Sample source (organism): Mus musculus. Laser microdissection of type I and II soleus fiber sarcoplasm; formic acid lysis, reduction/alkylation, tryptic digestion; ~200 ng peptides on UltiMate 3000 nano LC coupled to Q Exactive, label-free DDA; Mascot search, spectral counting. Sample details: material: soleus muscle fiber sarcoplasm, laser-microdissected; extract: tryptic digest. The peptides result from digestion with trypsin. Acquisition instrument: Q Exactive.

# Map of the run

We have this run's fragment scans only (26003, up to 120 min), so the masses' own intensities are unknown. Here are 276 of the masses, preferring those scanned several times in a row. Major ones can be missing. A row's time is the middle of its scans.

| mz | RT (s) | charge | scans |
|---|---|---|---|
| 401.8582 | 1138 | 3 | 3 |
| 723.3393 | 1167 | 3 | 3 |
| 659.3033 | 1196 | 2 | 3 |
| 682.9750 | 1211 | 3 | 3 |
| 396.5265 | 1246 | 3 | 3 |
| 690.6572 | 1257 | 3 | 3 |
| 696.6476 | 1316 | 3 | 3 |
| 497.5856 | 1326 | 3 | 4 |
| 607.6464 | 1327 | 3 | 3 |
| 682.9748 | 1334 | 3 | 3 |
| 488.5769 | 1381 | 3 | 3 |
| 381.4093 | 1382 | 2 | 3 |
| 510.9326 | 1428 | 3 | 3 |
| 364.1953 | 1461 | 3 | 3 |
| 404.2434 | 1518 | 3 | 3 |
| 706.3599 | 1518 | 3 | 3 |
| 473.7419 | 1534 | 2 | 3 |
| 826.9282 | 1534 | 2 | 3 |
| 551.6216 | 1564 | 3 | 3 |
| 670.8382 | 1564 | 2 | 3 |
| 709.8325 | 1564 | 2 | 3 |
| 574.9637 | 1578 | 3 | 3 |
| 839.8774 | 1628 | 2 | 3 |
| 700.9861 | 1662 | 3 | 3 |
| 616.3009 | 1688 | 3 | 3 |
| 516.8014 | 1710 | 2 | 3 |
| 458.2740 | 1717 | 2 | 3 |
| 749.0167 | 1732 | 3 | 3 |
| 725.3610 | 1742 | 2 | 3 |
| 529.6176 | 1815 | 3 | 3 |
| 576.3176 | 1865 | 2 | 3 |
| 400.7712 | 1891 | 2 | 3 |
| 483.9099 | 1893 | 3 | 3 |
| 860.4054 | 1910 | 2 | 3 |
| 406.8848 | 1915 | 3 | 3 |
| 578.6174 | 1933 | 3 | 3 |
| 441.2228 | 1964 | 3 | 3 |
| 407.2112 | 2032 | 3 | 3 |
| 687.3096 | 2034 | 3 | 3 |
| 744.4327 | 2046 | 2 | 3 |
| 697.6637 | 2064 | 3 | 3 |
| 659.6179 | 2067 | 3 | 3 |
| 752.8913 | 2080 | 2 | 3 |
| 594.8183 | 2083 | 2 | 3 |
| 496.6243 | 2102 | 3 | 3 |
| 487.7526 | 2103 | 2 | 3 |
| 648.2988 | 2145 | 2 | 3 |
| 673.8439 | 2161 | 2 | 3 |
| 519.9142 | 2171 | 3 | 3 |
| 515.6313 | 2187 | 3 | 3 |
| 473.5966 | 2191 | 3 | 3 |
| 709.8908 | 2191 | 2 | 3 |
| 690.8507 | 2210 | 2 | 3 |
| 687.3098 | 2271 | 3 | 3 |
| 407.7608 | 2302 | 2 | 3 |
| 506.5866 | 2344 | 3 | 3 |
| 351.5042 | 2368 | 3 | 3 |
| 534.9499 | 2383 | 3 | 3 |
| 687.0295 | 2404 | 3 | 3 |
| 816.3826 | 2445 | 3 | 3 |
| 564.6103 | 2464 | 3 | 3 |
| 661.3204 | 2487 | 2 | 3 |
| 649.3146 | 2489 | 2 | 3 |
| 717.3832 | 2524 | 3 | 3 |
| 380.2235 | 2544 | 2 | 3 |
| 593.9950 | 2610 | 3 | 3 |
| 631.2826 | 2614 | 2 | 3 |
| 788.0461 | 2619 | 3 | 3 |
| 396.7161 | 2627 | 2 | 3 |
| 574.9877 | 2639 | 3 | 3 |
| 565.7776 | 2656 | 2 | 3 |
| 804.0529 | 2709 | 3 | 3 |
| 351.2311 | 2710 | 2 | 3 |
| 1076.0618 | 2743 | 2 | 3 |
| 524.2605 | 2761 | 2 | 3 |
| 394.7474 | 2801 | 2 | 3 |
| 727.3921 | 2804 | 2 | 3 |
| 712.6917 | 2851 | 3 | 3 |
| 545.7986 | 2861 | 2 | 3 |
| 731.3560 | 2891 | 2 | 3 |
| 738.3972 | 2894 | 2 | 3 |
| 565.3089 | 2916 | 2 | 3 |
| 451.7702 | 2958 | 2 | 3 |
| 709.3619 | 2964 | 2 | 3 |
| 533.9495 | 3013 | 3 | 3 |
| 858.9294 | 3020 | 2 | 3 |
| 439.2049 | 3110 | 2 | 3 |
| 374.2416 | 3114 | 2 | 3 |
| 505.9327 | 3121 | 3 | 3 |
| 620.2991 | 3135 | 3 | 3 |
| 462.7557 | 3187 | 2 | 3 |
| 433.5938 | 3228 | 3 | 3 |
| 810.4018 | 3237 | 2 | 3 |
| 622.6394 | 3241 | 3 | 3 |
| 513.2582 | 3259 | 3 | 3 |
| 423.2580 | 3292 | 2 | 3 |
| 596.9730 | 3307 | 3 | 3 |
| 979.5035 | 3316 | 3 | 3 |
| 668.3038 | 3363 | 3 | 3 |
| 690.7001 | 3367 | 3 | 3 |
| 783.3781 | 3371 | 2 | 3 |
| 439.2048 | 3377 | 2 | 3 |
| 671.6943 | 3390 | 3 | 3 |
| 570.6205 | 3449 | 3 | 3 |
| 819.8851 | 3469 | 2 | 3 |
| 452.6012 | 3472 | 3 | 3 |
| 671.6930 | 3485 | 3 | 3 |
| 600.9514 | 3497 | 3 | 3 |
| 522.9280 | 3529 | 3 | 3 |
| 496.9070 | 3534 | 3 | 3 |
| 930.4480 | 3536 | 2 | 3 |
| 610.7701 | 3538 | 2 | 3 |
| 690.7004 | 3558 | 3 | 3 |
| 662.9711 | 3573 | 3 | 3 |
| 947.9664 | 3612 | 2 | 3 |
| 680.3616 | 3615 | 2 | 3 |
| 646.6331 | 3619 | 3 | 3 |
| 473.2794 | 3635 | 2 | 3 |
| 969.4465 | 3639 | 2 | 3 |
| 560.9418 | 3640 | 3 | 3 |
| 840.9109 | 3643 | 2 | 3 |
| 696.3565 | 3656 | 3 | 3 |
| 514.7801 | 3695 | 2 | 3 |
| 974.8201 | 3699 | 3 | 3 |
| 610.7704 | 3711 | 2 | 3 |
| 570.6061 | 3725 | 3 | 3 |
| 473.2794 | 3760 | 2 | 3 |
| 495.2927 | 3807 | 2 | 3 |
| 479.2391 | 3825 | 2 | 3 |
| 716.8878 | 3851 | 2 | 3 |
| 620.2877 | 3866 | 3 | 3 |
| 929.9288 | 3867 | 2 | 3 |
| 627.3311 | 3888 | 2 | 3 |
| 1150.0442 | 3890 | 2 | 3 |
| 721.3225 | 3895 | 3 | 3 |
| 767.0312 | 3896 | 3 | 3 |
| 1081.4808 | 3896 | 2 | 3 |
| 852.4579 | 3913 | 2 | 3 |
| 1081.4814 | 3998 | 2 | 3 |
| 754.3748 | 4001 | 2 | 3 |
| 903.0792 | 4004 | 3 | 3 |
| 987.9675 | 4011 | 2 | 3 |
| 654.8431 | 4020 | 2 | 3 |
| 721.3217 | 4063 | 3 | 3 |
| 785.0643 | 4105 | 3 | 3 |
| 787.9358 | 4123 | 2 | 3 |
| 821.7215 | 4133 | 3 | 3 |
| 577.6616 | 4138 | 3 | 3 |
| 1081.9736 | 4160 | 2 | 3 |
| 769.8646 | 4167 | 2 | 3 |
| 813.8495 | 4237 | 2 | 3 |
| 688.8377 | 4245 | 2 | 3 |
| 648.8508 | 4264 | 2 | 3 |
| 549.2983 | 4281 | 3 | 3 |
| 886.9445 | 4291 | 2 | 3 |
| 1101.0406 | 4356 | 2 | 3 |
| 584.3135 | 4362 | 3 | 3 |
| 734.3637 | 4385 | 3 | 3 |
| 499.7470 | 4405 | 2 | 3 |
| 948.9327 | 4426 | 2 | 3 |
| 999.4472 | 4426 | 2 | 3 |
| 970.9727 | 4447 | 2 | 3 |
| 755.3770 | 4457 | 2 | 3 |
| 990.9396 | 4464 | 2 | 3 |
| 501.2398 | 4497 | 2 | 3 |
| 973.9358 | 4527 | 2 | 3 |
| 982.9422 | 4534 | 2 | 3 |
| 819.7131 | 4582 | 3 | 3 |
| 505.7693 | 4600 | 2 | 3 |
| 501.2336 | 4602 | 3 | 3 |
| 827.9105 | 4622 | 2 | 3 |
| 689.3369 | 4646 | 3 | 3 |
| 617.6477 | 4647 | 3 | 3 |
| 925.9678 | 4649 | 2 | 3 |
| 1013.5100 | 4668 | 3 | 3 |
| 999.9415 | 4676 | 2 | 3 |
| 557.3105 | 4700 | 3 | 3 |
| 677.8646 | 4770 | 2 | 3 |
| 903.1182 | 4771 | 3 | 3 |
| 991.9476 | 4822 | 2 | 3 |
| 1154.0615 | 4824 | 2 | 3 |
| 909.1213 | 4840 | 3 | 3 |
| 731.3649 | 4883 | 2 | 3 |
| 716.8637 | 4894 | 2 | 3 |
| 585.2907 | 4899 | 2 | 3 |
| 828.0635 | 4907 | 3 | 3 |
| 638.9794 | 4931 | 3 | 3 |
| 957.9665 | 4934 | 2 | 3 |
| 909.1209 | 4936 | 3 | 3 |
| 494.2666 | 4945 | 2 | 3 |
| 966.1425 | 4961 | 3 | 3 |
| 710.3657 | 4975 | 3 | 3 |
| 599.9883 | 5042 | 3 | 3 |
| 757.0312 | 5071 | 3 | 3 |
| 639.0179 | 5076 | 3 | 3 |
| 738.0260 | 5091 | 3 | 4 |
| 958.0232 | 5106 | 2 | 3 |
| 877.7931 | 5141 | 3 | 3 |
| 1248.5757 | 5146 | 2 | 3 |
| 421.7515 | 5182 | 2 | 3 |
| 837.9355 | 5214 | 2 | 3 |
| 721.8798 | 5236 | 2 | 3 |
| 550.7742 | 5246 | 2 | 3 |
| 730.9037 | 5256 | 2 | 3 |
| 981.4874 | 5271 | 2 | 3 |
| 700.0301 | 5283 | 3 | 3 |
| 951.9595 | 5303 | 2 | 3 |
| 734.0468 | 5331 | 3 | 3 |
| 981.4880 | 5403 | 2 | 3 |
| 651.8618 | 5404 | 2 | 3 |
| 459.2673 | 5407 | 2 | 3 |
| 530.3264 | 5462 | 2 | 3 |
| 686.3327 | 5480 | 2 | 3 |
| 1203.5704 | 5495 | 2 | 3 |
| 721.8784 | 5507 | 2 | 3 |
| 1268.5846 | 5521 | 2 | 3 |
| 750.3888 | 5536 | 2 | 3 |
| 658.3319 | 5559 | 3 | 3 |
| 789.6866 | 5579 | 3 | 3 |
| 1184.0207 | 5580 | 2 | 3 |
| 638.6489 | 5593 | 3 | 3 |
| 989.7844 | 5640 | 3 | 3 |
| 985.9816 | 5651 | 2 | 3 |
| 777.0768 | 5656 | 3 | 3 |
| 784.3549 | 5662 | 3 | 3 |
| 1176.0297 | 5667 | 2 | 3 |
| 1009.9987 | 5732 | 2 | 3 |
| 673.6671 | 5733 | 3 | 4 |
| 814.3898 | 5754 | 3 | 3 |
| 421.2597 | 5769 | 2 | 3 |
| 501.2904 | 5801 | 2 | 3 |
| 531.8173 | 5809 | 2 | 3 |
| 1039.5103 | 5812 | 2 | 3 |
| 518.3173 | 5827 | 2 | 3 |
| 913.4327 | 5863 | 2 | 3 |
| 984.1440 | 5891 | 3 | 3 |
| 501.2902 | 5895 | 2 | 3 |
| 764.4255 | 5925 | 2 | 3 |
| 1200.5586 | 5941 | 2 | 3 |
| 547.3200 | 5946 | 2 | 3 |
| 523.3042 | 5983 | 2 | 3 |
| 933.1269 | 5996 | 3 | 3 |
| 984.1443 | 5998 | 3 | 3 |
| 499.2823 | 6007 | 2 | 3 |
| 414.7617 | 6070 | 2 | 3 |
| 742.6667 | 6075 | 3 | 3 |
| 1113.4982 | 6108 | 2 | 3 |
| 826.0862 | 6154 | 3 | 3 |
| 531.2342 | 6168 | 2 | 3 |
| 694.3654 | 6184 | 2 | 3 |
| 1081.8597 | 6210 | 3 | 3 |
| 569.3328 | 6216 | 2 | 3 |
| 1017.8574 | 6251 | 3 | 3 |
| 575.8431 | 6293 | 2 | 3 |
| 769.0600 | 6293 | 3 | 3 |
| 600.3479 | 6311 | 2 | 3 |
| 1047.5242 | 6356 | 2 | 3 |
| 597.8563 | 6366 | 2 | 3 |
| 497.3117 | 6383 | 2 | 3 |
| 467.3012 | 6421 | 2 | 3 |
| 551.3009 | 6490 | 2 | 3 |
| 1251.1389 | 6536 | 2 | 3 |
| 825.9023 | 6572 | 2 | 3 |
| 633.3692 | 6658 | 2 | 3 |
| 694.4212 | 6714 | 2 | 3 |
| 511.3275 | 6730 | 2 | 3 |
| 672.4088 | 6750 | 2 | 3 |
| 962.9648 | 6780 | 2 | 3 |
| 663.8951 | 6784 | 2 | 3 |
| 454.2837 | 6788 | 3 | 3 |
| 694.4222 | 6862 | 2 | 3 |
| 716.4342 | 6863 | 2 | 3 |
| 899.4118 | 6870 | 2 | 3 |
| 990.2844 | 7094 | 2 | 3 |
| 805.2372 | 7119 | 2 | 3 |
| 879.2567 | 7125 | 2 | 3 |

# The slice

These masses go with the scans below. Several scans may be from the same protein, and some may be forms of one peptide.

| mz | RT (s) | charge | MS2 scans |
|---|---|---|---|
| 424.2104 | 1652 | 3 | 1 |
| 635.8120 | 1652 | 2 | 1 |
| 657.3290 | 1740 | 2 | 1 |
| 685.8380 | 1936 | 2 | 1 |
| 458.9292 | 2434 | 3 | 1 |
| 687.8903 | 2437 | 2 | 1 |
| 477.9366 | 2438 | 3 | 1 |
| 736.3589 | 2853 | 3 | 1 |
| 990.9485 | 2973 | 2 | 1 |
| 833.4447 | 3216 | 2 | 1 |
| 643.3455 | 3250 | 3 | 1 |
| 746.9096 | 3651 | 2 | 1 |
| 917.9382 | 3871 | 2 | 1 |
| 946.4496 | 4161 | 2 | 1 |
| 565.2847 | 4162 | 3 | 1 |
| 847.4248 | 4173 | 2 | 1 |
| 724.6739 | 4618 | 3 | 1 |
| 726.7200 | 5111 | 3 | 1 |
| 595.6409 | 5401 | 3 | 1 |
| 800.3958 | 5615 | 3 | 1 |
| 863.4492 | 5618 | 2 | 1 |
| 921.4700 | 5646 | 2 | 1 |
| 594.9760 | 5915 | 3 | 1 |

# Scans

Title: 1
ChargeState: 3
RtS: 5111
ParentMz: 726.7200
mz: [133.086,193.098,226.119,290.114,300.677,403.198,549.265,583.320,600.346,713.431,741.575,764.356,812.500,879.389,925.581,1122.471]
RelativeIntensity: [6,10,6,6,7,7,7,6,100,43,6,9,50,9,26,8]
Plausible peptides:
1) (cam)-YSIQNTDSSSLLVIPQVTR, 40%
From: Titin (Ttn, A2ASS6), if the peptide is right
Marked peaks:
y5 600.35
y5++ 300.68
y6 713.43
y7 812.50
y8 925.58
b4 549.27
b6 764.36
b7 879.39
y5-NH3 583.32
b2-H2O 290.11
b3-H2O 403.20
b10-H2O 1122.47
a1 193.10
int PQ 226.12

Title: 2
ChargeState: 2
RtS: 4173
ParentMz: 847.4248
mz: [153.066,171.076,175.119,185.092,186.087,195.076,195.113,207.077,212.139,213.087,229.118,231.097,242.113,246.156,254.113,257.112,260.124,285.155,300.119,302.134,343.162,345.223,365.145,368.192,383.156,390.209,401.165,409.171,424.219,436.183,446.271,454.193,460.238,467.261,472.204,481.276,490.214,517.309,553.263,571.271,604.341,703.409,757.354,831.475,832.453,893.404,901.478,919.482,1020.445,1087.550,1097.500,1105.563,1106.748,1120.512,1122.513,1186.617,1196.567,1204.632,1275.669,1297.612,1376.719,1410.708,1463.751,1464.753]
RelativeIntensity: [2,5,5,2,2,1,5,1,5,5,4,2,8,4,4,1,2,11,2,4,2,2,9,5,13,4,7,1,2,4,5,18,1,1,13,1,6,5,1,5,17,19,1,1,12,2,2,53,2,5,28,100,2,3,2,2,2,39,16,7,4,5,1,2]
Plausible peptides:
1) ETSTAVWSEVSATVAR, 99%
From: Titin (Ttn, A2ASS6)
Marked peaks:
y1 175.12
y2 246.16
y3 345.22
y4 446.27
y5 517.31
y6 604.34
y7 703.41
y8 832.45
y9 919.48
y10 1105.56
y11 1204.63
y12 1275.67
y13 1376.72
y14 1463.75
b2 231.10
b5 490.21
y9-H2O 901.48
y10-H2O 1087.55
y11-H2O 1186.62
b2-H2O 213.09
b3-H2O 300.12
b4-H2O 401.17
b5-H2O 472.20
b6-H2O 571.27
b7-H2O 757.35
int EV 229.12
int STA-H2O 242.11
int STA 260.12
y14 isotope 1464.75

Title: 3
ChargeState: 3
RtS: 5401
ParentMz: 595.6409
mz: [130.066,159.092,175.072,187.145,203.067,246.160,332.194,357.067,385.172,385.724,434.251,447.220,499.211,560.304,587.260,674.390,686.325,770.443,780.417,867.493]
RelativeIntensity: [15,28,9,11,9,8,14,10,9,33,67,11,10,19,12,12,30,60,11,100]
Plausible peptides:
1) DSVTLSWEPPLIDGGAK, 90%
From: Titin (Ttn, A2ASS6)
Marked peaks:
y4 332.19
y5 447.22
y6 560.30
y8 770.44
y8++ 385.72
y9 867.49
y9++ 434.25
b2 203.07
b4-H2O 385.17
a2 175.07
imm. W 159.09

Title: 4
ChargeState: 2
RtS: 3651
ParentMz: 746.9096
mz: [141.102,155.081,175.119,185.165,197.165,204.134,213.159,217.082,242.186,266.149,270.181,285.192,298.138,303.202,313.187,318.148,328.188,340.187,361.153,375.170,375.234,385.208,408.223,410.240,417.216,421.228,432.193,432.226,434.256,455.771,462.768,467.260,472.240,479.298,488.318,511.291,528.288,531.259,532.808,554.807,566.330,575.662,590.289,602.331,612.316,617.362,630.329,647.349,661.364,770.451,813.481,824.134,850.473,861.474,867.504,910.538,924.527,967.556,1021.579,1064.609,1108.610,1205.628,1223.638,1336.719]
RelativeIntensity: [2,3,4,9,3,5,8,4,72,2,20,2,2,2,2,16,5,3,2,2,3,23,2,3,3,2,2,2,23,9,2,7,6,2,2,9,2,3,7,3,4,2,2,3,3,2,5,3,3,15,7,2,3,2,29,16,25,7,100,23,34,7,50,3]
Plausible peptides:
1) (cam)-VLDSPGPPANITVR, 70%
From: Titin (Ttn, A2ASS6), if the peptide is right
Marked peaks:
y1 175.12
y3 375.23
y4 488.32
y7 770.45
y8 867.50
y8++ 434.26
y9 924.53
y9++ 462.77
y10 1021.58
y10++ 511.29
y11 1108.61
y11++ 554.81
y12 1223.64
y12++ 612.32
y13 1336.72
b2 270.18
b3 385.21
b4 472.24
y8-NH3 850.47
y12-H2O 1205.63
a2 242.19
int PG 155.08
int PPA 266.15

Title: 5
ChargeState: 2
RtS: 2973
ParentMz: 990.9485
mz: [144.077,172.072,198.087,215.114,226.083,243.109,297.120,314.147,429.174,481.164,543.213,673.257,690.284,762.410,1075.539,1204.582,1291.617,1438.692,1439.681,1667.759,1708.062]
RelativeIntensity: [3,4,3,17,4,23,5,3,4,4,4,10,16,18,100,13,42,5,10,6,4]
Plausible peptides:
1) (cam)-NAADNFSEPSESSGAITAR, 80%
From: Titin (Ttn, A2ASS6), if the peptide is right
Marked peaks:
y8 762.41
y11 1075.54
y12 1204.58
y13 1291.62
y14 1438.69
y16 1667.76
b1 172.07
b2 243.11
b3 314.15
b4 429.17
b5 543.21
b6 690.28
b2-NH3 226.08
b3-NH3 297.12
b6-NH3 673.26
a1 144.08
a2 215.11

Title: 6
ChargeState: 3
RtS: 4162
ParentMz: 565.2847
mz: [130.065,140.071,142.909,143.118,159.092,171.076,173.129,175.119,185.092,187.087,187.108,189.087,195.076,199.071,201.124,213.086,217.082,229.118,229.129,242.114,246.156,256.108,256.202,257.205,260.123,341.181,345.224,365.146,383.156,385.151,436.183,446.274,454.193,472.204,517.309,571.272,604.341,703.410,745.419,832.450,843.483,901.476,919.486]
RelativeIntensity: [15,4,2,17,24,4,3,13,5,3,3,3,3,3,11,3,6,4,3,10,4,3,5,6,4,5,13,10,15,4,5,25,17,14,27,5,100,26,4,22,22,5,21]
The same neutral mass as scan 2, in a different charge state and at about the same time. Recurring here: scan 2's y2, y3, y4, y5, y6, y7, y8 and y9.
Plausible peptides:
1) ETSTAVWSEVSATVAR, 99%
From: Titin (Ttn, A2ASS6)
Marked peaks:
y1 175.12
y2 246.16
y3 345.22
y4 446.27
y5 517.31
y6 604.34
y7 703.41
y8 832.45
y9 919.49
y2-NH3 229.13
y9-H2O 901.48
b2-H2O 213.09
b5-H2O 472.20
b6-H2O 571.27
int TS-H2O 171.08
int TV-CO 173.13
int VS 187.11
int TS 189.09
int SE-H2O 199.07
int TV 201.12
int SE 217.08
int EV 229.12
int STA-H2O 242.11
int STA 260.12
imm. W 159.09

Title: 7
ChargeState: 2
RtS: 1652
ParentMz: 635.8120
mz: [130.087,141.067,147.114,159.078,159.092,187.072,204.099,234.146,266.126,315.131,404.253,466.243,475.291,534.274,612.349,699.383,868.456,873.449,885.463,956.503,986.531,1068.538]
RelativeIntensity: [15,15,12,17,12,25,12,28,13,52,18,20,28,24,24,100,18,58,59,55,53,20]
Plausible peptides:
1) GEQAWSHAGISK, 99%
From: Titin (Ttn, A2ASS6)
Marked peaks:
y1 147.11
y2 234.15
y4 404.25
y5 475.29
y6 612.35
y7 699.38
y8 885.46
y9 956.50
b2 187.07
b3 315.13
y1-NH3 130.09
y10-NH3++ 534.27
a2 159.08
int HAG 266.13
imm. W 159.09

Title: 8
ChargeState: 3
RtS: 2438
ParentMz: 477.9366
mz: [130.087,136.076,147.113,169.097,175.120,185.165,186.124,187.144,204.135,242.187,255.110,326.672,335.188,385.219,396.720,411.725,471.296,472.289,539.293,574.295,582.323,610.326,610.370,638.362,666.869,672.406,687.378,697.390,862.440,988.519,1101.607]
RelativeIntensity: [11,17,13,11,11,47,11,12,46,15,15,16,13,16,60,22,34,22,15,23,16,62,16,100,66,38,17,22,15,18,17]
Plausible peptides: not identified

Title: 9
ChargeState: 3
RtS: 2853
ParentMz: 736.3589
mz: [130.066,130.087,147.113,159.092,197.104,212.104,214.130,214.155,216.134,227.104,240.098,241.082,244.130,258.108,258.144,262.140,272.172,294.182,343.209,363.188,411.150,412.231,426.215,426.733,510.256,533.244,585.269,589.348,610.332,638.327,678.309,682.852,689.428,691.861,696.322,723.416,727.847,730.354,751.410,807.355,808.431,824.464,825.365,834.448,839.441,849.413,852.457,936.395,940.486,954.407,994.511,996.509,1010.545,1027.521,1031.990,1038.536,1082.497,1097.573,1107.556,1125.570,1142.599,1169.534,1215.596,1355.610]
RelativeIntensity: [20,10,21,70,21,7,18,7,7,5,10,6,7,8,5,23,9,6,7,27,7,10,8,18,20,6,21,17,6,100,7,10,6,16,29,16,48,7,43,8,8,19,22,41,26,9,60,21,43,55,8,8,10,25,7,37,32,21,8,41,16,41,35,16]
Plausible peptides:
1) GRPTPEITWSKEEGEFTDK, 99%
From: Titin (Ttn, A2ASS6)
Marked peaks:
y1 147.11
y2 262.14
y3 363.19
y4 510.26
y6 696.32
y7 825.37
y8 954.41
y9 1082.50
y10 1169.53
y10++ 585.27
y11 1355.61
y11++ 678.31
b2 214.13
b4 412.23
b6 638.33
b7 751.41
b8 852.46
b8++ 426.73
b9 1038.54
b10 1125.57
b12++ 691.86
b15++ 849.41
y1-NH3 130.09
y2-H2O 244.13
y7-H2O 807.36
y8-H2O 936.40
y9-NH3++ 533.24
b2-NH3 197.10
b8-H2O 834.45
b10-H2O 1107.56
b12-H2O++ 682.85
a6 610.33
a7 723.42
a8 824.46
a9 1010.55
a10 1097.57
prec-H2O+++ 730.35
int SK 216.13
int PE 227.10
int KE 258.14
imm. W 159.09

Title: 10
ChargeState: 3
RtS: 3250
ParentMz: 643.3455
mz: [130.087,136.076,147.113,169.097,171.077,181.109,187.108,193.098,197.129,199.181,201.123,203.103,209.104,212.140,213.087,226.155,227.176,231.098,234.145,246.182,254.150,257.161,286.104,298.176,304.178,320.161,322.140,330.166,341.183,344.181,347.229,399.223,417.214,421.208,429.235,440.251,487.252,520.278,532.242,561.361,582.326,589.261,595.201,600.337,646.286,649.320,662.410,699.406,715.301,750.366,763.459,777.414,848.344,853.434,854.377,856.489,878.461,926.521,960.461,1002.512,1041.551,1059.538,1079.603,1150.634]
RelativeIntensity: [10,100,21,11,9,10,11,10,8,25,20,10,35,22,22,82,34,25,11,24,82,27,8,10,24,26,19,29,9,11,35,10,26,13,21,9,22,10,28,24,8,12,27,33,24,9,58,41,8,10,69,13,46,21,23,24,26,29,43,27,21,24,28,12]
Plausible peptides:
1) (cam)-AKTEIVSTDYTTTLTVK, 60%
2) AK(cam)TEIVSTDYTTTLTVK, 10%
The site of the modification is ambiguous.
From: Titin (Ttn, A2ASS6), if the peptide is right
Marked peaks for the first candidate:
y1 147.11
y2 246.18
y3 347.23
y5 561.36
y6 662.41
y7 763.46
y8 926.52
y9 1041.55
b2 257.16
b4 487.25
b5 600.34
b6 699.41
b9 1002.51
y1-NH3 130.09
b3-NH3 341.18
b5-H2O 582.33
int TEI 344.18
int EIVS 429.24
imm. Y 136.08

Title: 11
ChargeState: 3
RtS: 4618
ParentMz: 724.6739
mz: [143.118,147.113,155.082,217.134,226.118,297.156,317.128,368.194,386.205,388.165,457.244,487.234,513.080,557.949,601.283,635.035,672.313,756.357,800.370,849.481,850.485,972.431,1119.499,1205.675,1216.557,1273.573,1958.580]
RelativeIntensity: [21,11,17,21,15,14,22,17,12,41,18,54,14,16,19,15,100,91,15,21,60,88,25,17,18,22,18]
Plausible peptides:
1) (cam)-VC(cam)AVNAAGVGPFSEPSDFYK, 90%
From: Titin (Ttn, A2ASS6)
Marked peaks:
y1 147.11
y3 457.24
y6 756.36
y8 972.43
y9 1119.50
y10 1216.56
y11 1273.57
b2 317.13
b3 388.17
b4 487.23
b6 672.31
b8 800.37
int GP 155.08

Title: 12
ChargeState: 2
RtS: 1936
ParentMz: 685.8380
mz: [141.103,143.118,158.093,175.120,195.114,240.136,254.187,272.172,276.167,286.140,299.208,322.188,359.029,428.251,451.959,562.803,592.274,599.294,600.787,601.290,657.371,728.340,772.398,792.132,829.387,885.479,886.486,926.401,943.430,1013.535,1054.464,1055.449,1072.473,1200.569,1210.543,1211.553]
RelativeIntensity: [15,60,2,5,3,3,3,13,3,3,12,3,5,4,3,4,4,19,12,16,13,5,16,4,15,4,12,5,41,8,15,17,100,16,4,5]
Plausible peptides:
1) (cam)-LKENTEYNFR, 85%
From: Titin (Ttn, A2ASS6)
Marked peaks:
y1 175.12
y2 322.19
y4 599.29
y5 728.34
y6 829.39
y7 943.43
y8 1072.47
y9 1200.57
y9++ 600.79
b2 299.21
b3 428.25
y1-NH3 158.09
y7-NH3 926.40
y8-H2O 1054.46
y8-NH3 1055.45
y9-NH3++ 592.27
a1 143.12
y9++ isotope 601.29

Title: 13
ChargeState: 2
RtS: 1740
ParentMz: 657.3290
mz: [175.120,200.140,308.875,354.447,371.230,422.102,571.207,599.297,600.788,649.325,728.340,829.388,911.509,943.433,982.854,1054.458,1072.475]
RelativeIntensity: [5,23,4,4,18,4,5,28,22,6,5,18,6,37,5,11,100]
Compared with scan 12, the neutral mass is about 57.02 Da lighter. Recurring here: that scan's y1, y4, y5, y6, y7, y8 and y9++. Moved by the same mass: scan 12's b3 to 371.23.
Plausible peptides:
1) LKENTEYNFR, 99%
From: Titin (Ttn, A2ASS6)
Marked peaks:
y1 175.12
y4 599.30
y5 728.34
y6 829.39
y7 943.43
y8 1072.48
y9++ 600.79
b3 371.23
y8-H2O 1054.46

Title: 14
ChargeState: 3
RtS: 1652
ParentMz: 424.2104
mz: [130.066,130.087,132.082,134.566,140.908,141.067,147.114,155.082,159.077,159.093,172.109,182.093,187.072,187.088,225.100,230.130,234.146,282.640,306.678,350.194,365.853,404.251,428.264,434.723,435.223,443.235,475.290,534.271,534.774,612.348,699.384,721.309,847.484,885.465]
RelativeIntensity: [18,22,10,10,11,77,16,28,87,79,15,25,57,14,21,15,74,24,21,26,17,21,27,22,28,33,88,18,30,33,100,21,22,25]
The same neutral mass as scan 7, at another charge and at about the same time. The peaks in common include that scan's b2, y1, y2, y4, y5, y6, y7 and y8.
Plausible peptides:
1) GEQAWSHAGISK, 99%
From: Titin (Ttn, A2ASS6)
Marked peaks:
y1 147.11
y2 234.15
y4 404.25
y5 475.29
y6 612.35
y6++ 306.68
y7 699.38
y7++ 350.19
y8 885.47
y8++ 443.24
b2 187.07
y1-NH3 130.09
y8-NH3++ 434.72
y10-NH3++ 534.27
a2 159.08
int SH 225.10
imm. W 159.09

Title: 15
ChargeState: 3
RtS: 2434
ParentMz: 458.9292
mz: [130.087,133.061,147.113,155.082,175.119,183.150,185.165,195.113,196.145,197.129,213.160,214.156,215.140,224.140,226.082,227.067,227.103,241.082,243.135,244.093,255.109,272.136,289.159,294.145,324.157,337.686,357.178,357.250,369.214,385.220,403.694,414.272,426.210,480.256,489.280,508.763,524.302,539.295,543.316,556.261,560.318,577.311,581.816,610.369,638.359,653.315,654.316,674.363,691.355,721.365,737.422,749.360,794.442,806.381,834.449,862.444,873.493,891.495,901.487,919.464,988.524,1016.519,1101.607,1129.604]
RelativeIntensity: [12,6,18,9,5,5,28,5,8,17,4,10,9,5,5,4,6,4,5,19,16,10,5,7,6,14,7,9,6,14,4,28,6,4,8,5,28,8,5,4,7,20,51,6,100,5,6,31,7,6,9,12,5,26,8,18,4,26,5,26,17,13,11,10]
Plausible peptides:
1) VLDRPGPPEGPLK, 99%
From: Titin (Ttn, A2ASS6)
Marked peaks:
y1 147.11
y3 357.25
y4 414.27
y5 543.32
y7 737.42
y7++ 369.21
y8 794.44
y9 891.50
y10++ 524.30
y11++ 581.82
b2 213.16
b6 638.36
y1-NH3 130.09
y9-H2O 873.49
a2 185.17
a6 610.37
int PG 155.08
int PP 195.11
int PE 227.10
int DR 272.14
int PPE 324.16
int LDR 385.22
int DRPG 426.21

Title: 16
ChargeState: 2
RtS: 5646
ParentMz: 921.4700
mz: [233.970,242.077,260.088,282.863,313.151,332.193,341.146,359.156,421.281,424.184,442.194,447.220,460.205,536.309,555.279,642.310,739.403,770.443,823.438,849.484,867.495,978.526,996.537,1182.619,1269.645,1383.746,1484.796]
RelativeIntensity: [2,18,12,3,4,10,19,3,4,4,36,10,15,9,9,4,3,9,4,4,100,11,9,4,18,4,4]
Relative to scan 3, this peptide measures about 57.02 Da heavier. Shared peaks include that scan's y4, y5, y8 and y9. Moved by the same mass: scan 3's b2 to 260.09.
Plausible peptides:
1) (cam)-DSVTLSWEPPLIDGGAK, 75%
From: Titin (Ttn, A2ASS6), if the peptide is right
Marked peaks:
y4 332.19
y5 447.22
y8 770.44
y9 867.50
y10 996.54
y11 1182.62
y12 1269.65
b2 260.09
b3 359.16
b4 460.21
y9-H2O 849.48
y10-H2O 978.53
b2-H2O 242.08
b3-H2O 341.15
b4-H2O 442.19
b5-H2O 555.28
b6-H2O 642.31
int PPLI 421.28
int PPLID 536.31

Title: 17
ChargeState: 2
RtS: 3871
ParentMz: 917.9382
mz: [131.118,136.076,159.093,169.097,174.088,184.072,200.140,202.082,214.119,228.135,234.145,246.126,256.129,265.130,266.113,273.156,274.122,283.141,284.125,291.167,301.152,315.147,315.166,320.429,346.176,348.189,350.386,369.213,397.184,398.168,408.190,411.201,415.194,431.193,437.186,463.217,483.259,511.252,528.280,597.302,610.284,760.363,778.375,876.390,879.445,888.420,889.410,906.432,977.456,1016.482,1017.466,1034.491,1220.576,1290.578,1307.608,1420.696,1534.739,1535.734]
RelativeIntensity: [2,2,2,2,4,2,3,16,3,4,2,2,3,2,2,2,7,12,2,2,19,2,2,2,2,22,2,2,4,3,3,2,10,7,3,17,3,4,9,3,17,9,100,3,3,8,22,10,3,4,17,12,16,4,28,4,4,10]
Plausible peptides:
1) NSVNLSWQQPAFDGGSK, 99%
From: Titin (Ttn, A2ASS6)
Marked peaks:
y2 234.15
y3 291.17
y4 348.19
y5 463.22
y6 610.28
y8 778.38
y9 906.43
y10 1034.49
y11 1220.58
y12 1307.61
y13 1420.70
y14 1534.74
b2 202.08
b3 301.15
b4 415.19
b5 528.28
y8-H2O 760.36
y9-H2O 888.42
y9-NH3 889.41
y10-H2O 1016.48
y10-NH3 1017.47
y12-NH3 1290.58
b2-H2O 184.07
b3-H2O 283.14
b3-NH3 284.13
b4-H2O 397.18
b4-NH3 398.17
b5-NH3 511.25
b6-H2O 597.30
a2 174.09
a3 273.16
int PA 169.10
int NL-CO 200.14
int VN 214.12
int NL 228.14
int WQ 315.15
int NLS 315.17
int PAFD 431.19
imm. W 159.09

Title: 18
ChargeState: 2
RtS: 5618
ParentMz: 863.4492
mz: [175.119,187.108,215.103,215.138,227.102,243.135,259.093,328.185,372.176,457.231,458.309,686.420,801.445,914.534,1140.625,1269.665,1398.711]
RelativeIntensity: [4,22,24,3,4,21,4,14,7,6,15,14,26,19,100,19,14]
Plausible peptides:
1) DVLEEPEIDLDVALR, 99%
From: Titin (Ttn, A2ASS6)
Marked peaks:
y1 175.12
y4 458.31
y6 686.42
y7 801.45
y8 914.53
y10 1140.63
y11 1269.67
y12 1398.71
b2 215.10
b3 328.19
b4 457.23
a2 187.11
int LE-CO 215.14
int EP 227.10
int LE 243.14
int EE 259.09
int LEE 372.18

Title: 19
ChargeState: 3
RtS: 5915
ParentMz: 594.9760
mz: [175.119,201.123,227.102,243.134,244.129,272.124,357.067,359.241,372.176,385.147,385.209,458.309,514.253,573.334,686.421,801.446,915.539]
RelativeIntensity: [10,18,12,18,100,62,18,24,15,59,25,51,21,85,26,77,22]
Relative to scan 18, this peptide measures about 57.02 Da heavier. Shared peaks include that scan's y1, y4, y6 and y7. Moved by the same mass: that scan's b2 to 272.12, b3 to 385.21, b4 to 514.25.
Plausible peptides:
1) (cam)-DVLEEPEIDLDVALR, 70%
From: Titin (Ttn, A2ASS6), if the peptide is right
Marked peaks:
y1 175.12
y3 359.24
y4 458.31
y5 573.33
y6 686.42
y7 801.45
b2 272.12
b3 385.21
b4 514.25
a2 244.13
int EP 227.10
int LE 243.13
int LEE 372.18

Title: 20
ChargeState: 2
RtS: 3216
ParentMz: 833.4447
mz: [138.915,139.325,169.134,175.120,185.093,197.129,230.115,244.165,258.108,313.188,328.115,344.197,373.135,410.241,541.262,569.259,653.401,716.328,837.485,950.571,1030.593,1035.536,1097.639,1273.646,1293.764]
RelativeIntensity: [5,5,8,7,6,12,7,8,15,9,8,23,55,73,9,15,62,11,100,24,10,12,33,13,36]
Plausible peptides:
1) (cam)-AEDPVFLPSPPSKPK, 70%
From: Titin (Ttn, A2ASS6), if the peptide is right
Marked peaks:
y2 244.17
y6 653.40
y8 837.49
y9 950.57
y10 1097.64
y12 1293.76
b2 258.11
b3 373.14
b5 569.26
b6 716.33
y8-H2O++ 410.24
a2 230.12
a5 541.26
int PV-CO 169.13
int PS 185.09
int PV 197.13
int PSK 313.19
int PVF 344.20

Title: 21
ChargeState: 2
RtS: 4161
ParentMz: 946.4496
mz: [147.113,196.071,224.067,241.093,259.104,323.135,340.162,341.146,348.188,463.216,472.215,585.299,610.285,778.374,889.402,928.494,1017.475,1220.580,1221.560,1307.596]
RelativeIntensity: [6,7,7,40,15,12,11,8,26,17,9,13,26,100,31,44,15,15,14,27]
Relative to scan 17, the neutral mass is about 57.02 Da heavier. Shared peaks include that scan's y4, y5, y6, y8, y11 and y12. Moved by the same mass: that scan's b2 to 259.10, b4 to 472.22, b5 to 585.30.
Plausible peptides:
1) (cam)-NSVNLSWQQPAFDGGSK, 75%
From: Titin (Ttn, A2ASS6), if the peptide is right
Marked peaks:
y1 147.11
y4 348.19
y5 463.22
y6 610.29
y8 778.37
y11 1220.58
y12 1307.60
b2 259.10
b4 472.22
b5 585.30
y9-NH3 889.40
b2-H2O 241.09
b3-H2O 340.16
b3-NH3 341.15

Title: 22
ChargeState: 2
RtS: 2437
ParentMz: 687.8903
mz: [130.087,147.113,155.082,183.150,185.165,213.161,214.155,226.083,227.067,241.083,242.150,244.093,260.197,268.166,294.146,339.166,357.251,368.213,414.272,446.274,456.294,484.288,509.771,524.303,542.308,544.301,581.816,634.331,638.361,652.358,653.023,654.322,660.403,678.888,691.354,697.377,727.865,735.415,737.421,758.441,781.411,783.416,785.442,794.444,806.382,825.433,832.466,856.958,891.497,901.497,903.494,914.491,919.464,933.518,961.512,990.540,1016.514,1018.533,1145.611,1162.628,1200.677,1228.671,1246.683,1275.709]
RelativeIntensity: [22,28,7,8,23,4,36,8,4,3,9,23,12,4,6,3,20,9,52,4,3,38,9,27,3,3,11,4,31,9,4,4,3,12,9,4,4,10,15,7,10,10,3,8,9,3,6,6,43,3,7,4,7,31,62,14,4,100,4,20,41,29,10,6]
Same neutral mass as scan 15, at another charge and at about the same time. The peaks in common include scan 15's y1, y3, y4, y7, y8, y9, y10++ and y11++.
Plausible peptides:
1) VLDRPGPPEGPLK, 99%
From: Titin (Ttn, A2ASS6)
Marked peaks:
y1 147.11
y2 260.20
y3 357.25
y4 414.27
y7 737.42
y8 794.44
y9 891.50
y10++ 524.30
y11 1162.63
y11++ 581.82
y12 1275.71
b2 213.16
b4 484.29
b6 638.36
b7 735.42
b7++ 368.21
b8 832.47
b9 961.51
b10 1018.53
b10++ 509.77
b12 1228.67
y1-NH3 130.09
a2 185.17
a4 456.29
a9 933.52
a10 990.54
a12 1200.68
prec-H2O++ 678.89
int PG 155.08
int GPL 268.17

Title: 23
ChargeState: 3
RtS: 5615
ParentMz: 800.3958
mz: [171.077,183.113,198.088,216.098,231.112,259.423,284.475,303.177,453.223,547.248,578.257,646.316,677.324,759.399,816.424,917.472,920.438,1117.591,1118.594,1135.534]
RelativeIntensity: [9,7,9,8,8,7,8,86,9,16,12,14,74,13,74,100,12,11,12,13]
Plausible peptides:
1) (cam)-ASFTNVVETEFTVTGLVEDQR, 75%
From: Titin (Ttn, A2ASS6), if the peptide is right
Marked peaks:
y2 303.18
y4 547.25
y5 646.32
y6 759.40
y7 816.42
y8 917.47
y10 1117.59
b2 216.10
b5 578.26
b6 677.32
b10 1135.53
b2-H2O 198.09
y10 isotope 1118.59

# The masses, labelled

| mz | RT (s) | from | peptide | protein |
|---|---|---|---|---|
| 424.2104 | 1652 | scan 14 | GEQAWSHAGISK | Ttn |
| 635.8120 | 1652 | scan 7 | GEQAWSHAGISK | Ttn |
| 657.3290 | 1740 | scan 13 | LKENTEYNFR | Ttn |
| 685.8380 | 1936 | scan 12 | (cam)-LKENTEYNFR | Ttn |
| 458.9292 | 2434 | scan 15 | VLDRPGPPEGPLK | Ttn |
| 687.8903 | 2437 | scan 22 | VLDRPGPPEGPLK | Ttn |
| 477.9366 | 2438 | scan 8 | unassigned | - |
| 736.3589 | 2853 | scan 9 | GRPTPEITWSKEEGEFTDK | Ttn |
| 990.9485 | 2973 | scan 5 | (cam)-NAADNFSEPSESSGAITAR (uncertain) | Ttn, if the peptide is right |
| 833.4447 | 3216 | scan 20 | (cam)-AEDPVFLPSPPSKPK (uncertain) | Ttn, if the peptide is right |
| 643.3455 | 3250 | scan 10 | (cam)-AKTEIVSTDYTTTLTVK (uncertain) | Ttn, if the peptide is right |
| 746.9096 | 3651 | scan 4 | (cam)-VLDSPGPPANITVR (uncertain) | Ttn, if the peptide is right |
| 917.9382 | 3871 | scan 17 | NSVNLSWQQPAFDGGSK | Ttn |
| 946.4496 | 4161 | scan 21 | (cam)-NSVNLSWQQPAFDGGSK (uncertain) | Ttn, if the peptide is right |
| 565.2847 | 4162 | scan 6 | ETSTAVWSEVSATVAR | Ttn |
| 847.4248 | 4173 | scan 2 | ETSTAVWSEVSATVAR | Ttn |
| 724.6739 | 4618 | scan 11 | (cam)-VC(cam)AVNAAGVGPFSEPSDFYK | Ttn |
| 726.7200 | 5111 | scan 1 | (cam)-YSIQNTDSSSLLVIPQVTR (only a guess) | Ttn, if the peptide is right |
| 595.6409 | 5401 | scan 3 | DSVTLSWEPPLIDGGAK | Ttn |
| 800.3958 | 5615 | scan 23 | (cam)-ASFTNVVETEFTVTGLVEDQR (uncertain) | Ttn, if the peptide is right |
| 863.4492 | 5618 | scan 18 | DVLEEPEIDLDVALR | Ttn |
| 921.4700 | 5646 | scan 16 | (cam)-DSVTLSWEPPLIDGGAK (uncertain) | Ttn, if the peptide is right |
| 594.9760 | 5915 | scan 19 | (cam)-DVLEEPEIDLDVALR (uncertain) | Ttn, if the peptide is right |

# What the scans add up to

- Scans 2, 3, 6, 7, 9, 11, 12, 13, 14, 15, 17, 18 and 22: 9 peptides of Titin (Ttn, A2ASS6). These scans cover residues 25839-25857, 26587-26599, 26857-26866, 27002-27018, 28400-28415, 28571-28587, 28929-28948, 29053-29067 and 29294-29305 of its 35213 residues. Scans 1, 4, 5, 10, 16, 19, 20, 21 and 23 may belong here too.